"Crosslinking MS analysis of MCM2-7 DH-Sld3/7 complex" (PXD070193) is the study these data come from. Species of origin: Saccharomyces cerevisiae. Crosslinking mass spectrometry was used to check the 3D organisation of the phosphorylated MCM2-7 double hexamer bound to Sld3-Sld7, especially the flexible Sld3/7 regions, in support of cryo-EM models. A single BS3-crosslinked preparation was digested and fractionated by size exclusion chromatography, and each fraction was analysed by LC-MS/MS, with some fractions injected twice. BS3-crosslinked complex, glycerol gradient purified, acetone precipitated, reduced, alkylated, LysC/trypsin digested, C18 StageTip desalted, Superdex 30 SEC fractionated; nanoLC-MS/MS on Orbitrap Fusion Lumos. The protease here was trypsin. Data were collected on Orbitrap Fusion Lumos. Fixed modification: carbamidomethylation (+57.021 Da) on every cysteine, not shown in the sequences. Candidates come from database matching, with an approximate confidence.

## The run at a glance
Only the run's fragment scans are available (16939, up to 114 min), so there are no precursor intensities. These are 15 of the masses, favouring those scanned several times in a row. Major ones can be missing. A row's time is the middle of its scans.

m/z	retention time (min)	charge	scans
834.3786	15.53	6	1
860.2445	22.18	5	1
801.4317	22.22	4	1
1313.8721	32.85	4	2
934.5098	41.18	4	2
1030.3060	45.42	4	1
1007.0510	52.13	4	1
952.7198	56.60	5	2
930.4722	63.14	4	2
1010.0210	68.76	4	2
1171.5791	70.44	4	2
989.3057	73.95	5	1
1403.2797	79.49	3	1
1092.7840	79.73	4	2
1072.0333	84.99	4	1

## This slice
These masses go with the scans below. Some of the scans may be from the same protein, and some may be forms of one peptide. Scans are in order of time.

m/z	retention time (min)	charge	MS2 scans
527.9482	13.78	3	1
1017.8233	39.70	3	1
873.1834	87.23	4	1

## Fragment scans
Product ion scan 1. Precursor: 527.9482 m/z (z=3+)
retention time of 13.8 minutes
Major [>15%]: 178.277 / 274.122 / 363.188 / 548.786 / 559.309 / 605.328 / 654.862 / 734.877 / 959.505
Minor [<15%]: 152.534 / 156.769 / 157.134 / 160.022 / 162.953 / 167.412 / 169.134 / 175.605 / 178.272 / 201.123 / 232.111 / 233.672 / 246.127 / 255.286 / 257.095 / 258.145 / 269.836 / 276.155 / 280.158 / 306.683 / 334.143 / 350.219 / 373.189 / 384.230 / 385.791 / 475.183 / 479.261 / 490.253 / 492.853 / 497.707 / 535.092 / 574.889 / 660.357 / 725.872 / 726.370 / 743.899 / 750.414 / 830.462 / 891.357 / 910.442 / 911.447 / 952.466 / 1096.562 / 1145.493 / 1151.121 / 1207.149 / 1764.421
Match: LCVLHEK(+42.01)TPVSEK
How sure: fairly high
Matched peaks:
276.155  y2 +EK
363.188  y3 +S
559.309  y5 +PV
280.158  y5 2+
660.357  y6 +T
830.462  y7 +K(+42.01)
959.505  y8 +E
1096.562  y9 +H
548.786  y9 2+
605.328  y10 2+ +L
654.862  y11 2+ +V
734.877  y12 2+ +C
490.253  y12 3+
274.122  b2 +LC
373.189  b3 +V
258.145  y2-H2O
725.872  y12-H2O 2+
726.370  y12-NH3 2+
246.127  a2
350.219  int. VLH
479.261  int. VLHE

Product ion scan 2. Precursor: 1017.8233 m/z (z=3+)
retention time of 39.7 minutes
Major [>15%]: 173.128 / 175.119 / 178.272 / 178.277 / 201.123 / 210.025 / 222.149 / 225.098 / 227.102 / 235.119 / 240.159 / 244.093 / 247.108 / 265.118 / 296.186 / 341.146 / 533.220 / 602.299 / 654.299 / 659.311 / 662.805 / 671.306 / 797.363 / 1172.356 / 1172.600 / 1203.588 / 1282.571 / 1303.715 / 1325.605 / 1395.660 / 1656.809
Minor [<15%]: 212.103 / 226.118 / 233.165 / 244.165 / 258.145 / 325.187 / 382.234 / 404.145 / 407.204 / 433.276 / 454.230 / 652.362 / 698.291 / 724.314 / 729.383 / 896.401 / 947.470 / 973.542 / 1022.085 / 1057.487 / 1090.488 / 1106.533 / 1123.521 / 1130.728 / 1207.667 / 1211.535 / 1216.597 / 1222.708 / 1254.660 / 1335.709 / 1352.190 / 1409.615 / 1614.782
Match: SHCIAEVEK(+42.01)DAIPENLPPLTADFAEDK
How sure: low
Matched peaks:
724.314  y6
896.401  y8 +TA
1106.533  y10 +PL
1203.588  y11 +P
602.299  y11 2+
1656.809  y15
225.098  b2 +SH
698.291  b6
797.363  b7 +V
1211.535  b10 +EK(+42.01)D
1282.571  b11 +A
1395.660  b12 +I
325.187  int. NLP
341.146  int. PEN
454.230  int. IPEN

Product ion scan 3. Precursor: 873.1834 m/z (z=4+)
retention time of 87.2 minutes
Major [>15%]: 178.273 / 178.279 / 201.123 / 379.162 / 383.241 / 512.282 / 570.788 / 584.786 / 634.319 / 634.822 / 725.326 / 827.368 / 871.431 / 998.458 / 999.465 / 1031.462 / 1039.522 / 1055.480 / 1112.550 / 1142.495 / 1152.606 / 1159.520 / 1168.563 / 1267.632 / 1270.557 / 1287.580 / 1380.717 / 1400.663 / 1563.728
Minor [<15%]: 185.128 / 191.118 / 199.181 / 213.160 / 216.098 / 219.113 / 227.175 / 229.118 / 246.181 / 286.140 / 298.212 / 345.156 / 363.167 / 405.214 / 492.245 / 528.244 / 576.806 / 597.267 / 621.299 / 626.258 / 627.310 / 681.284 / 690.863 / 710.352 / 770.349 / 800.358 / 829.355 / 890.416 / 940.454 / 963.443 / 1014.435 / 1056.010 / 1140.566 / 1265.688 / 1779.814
Match: DLGEEHFK(+42.01)GLVLIAFSQYLQQCPFDEHVK
How sure: fairly high
Matched peaks:
246.181  y2 +VK
383.241  y3 +H
512.282  y4 +E
627.310  y5 +D
871.431  y7 +PF
1031.462  y8 +C
1159.520  y9 +Q
1287.580  y10 +Q
1400.663  y11 +L
1563.728  y12 +Y
963.443  y15 2+ +FSQ
229.118  b2 +DL
286.140  b3 +G
681.284  b6 +EEH
998.458  b8 +FK(+42.01)
1055.480  b9 +G
528.244  b9 2+
1168.563  b10 +L
584.786  b10 2+
1267.632  b11 +V
634.319  b11 2+
1380.717  b12 +L
690.863  b12 2+
1014.435  y8-NH3
1142.495  y9-NH3
1270.557  y10-NH3
201.123  a2
1140.566  a10
185.128  int. IA
191.118  int. AF-CO
199.181  int. LI-CO
213.160  int. LV
216.098  int. SQ
219.113  int. AF
227.175  int. LI
298.212  int. LIA
345.156  int. FSQ-H2O
363.167  int. FSQ
379.162  int. SQY
405.214  int. QYL
492.245  int. SQYL
626.258  int. PFDEH
725.326  int. PFDEHV
634.822  b11 2+ isotope

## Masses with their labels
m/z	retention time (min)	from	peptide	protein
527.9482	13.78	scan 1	LCVLHEK(+42.01)TPVSEK	ALB of Bos taurus, a contaminant
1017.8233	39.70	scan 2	SHCIAEVEK(+42.01)DAIPENLPPLTADFAEDK (only a guess)	ALB of Bos taurus, a contaminant, if the peptide is right
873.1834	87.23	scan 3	DLGEEHFK(+42.01)GLVLIAFSQYLQQCPFDEHVK	ALB of Bos taurus, a contaminant

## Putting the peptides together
- Scans 1 and 3: 2 peptides of Albumin (ALB, P02769, Bos taurus), a common contaminant. These scans cover residues 37-65 and 483-495 of its 607 residues. Scan 2 may belong here too.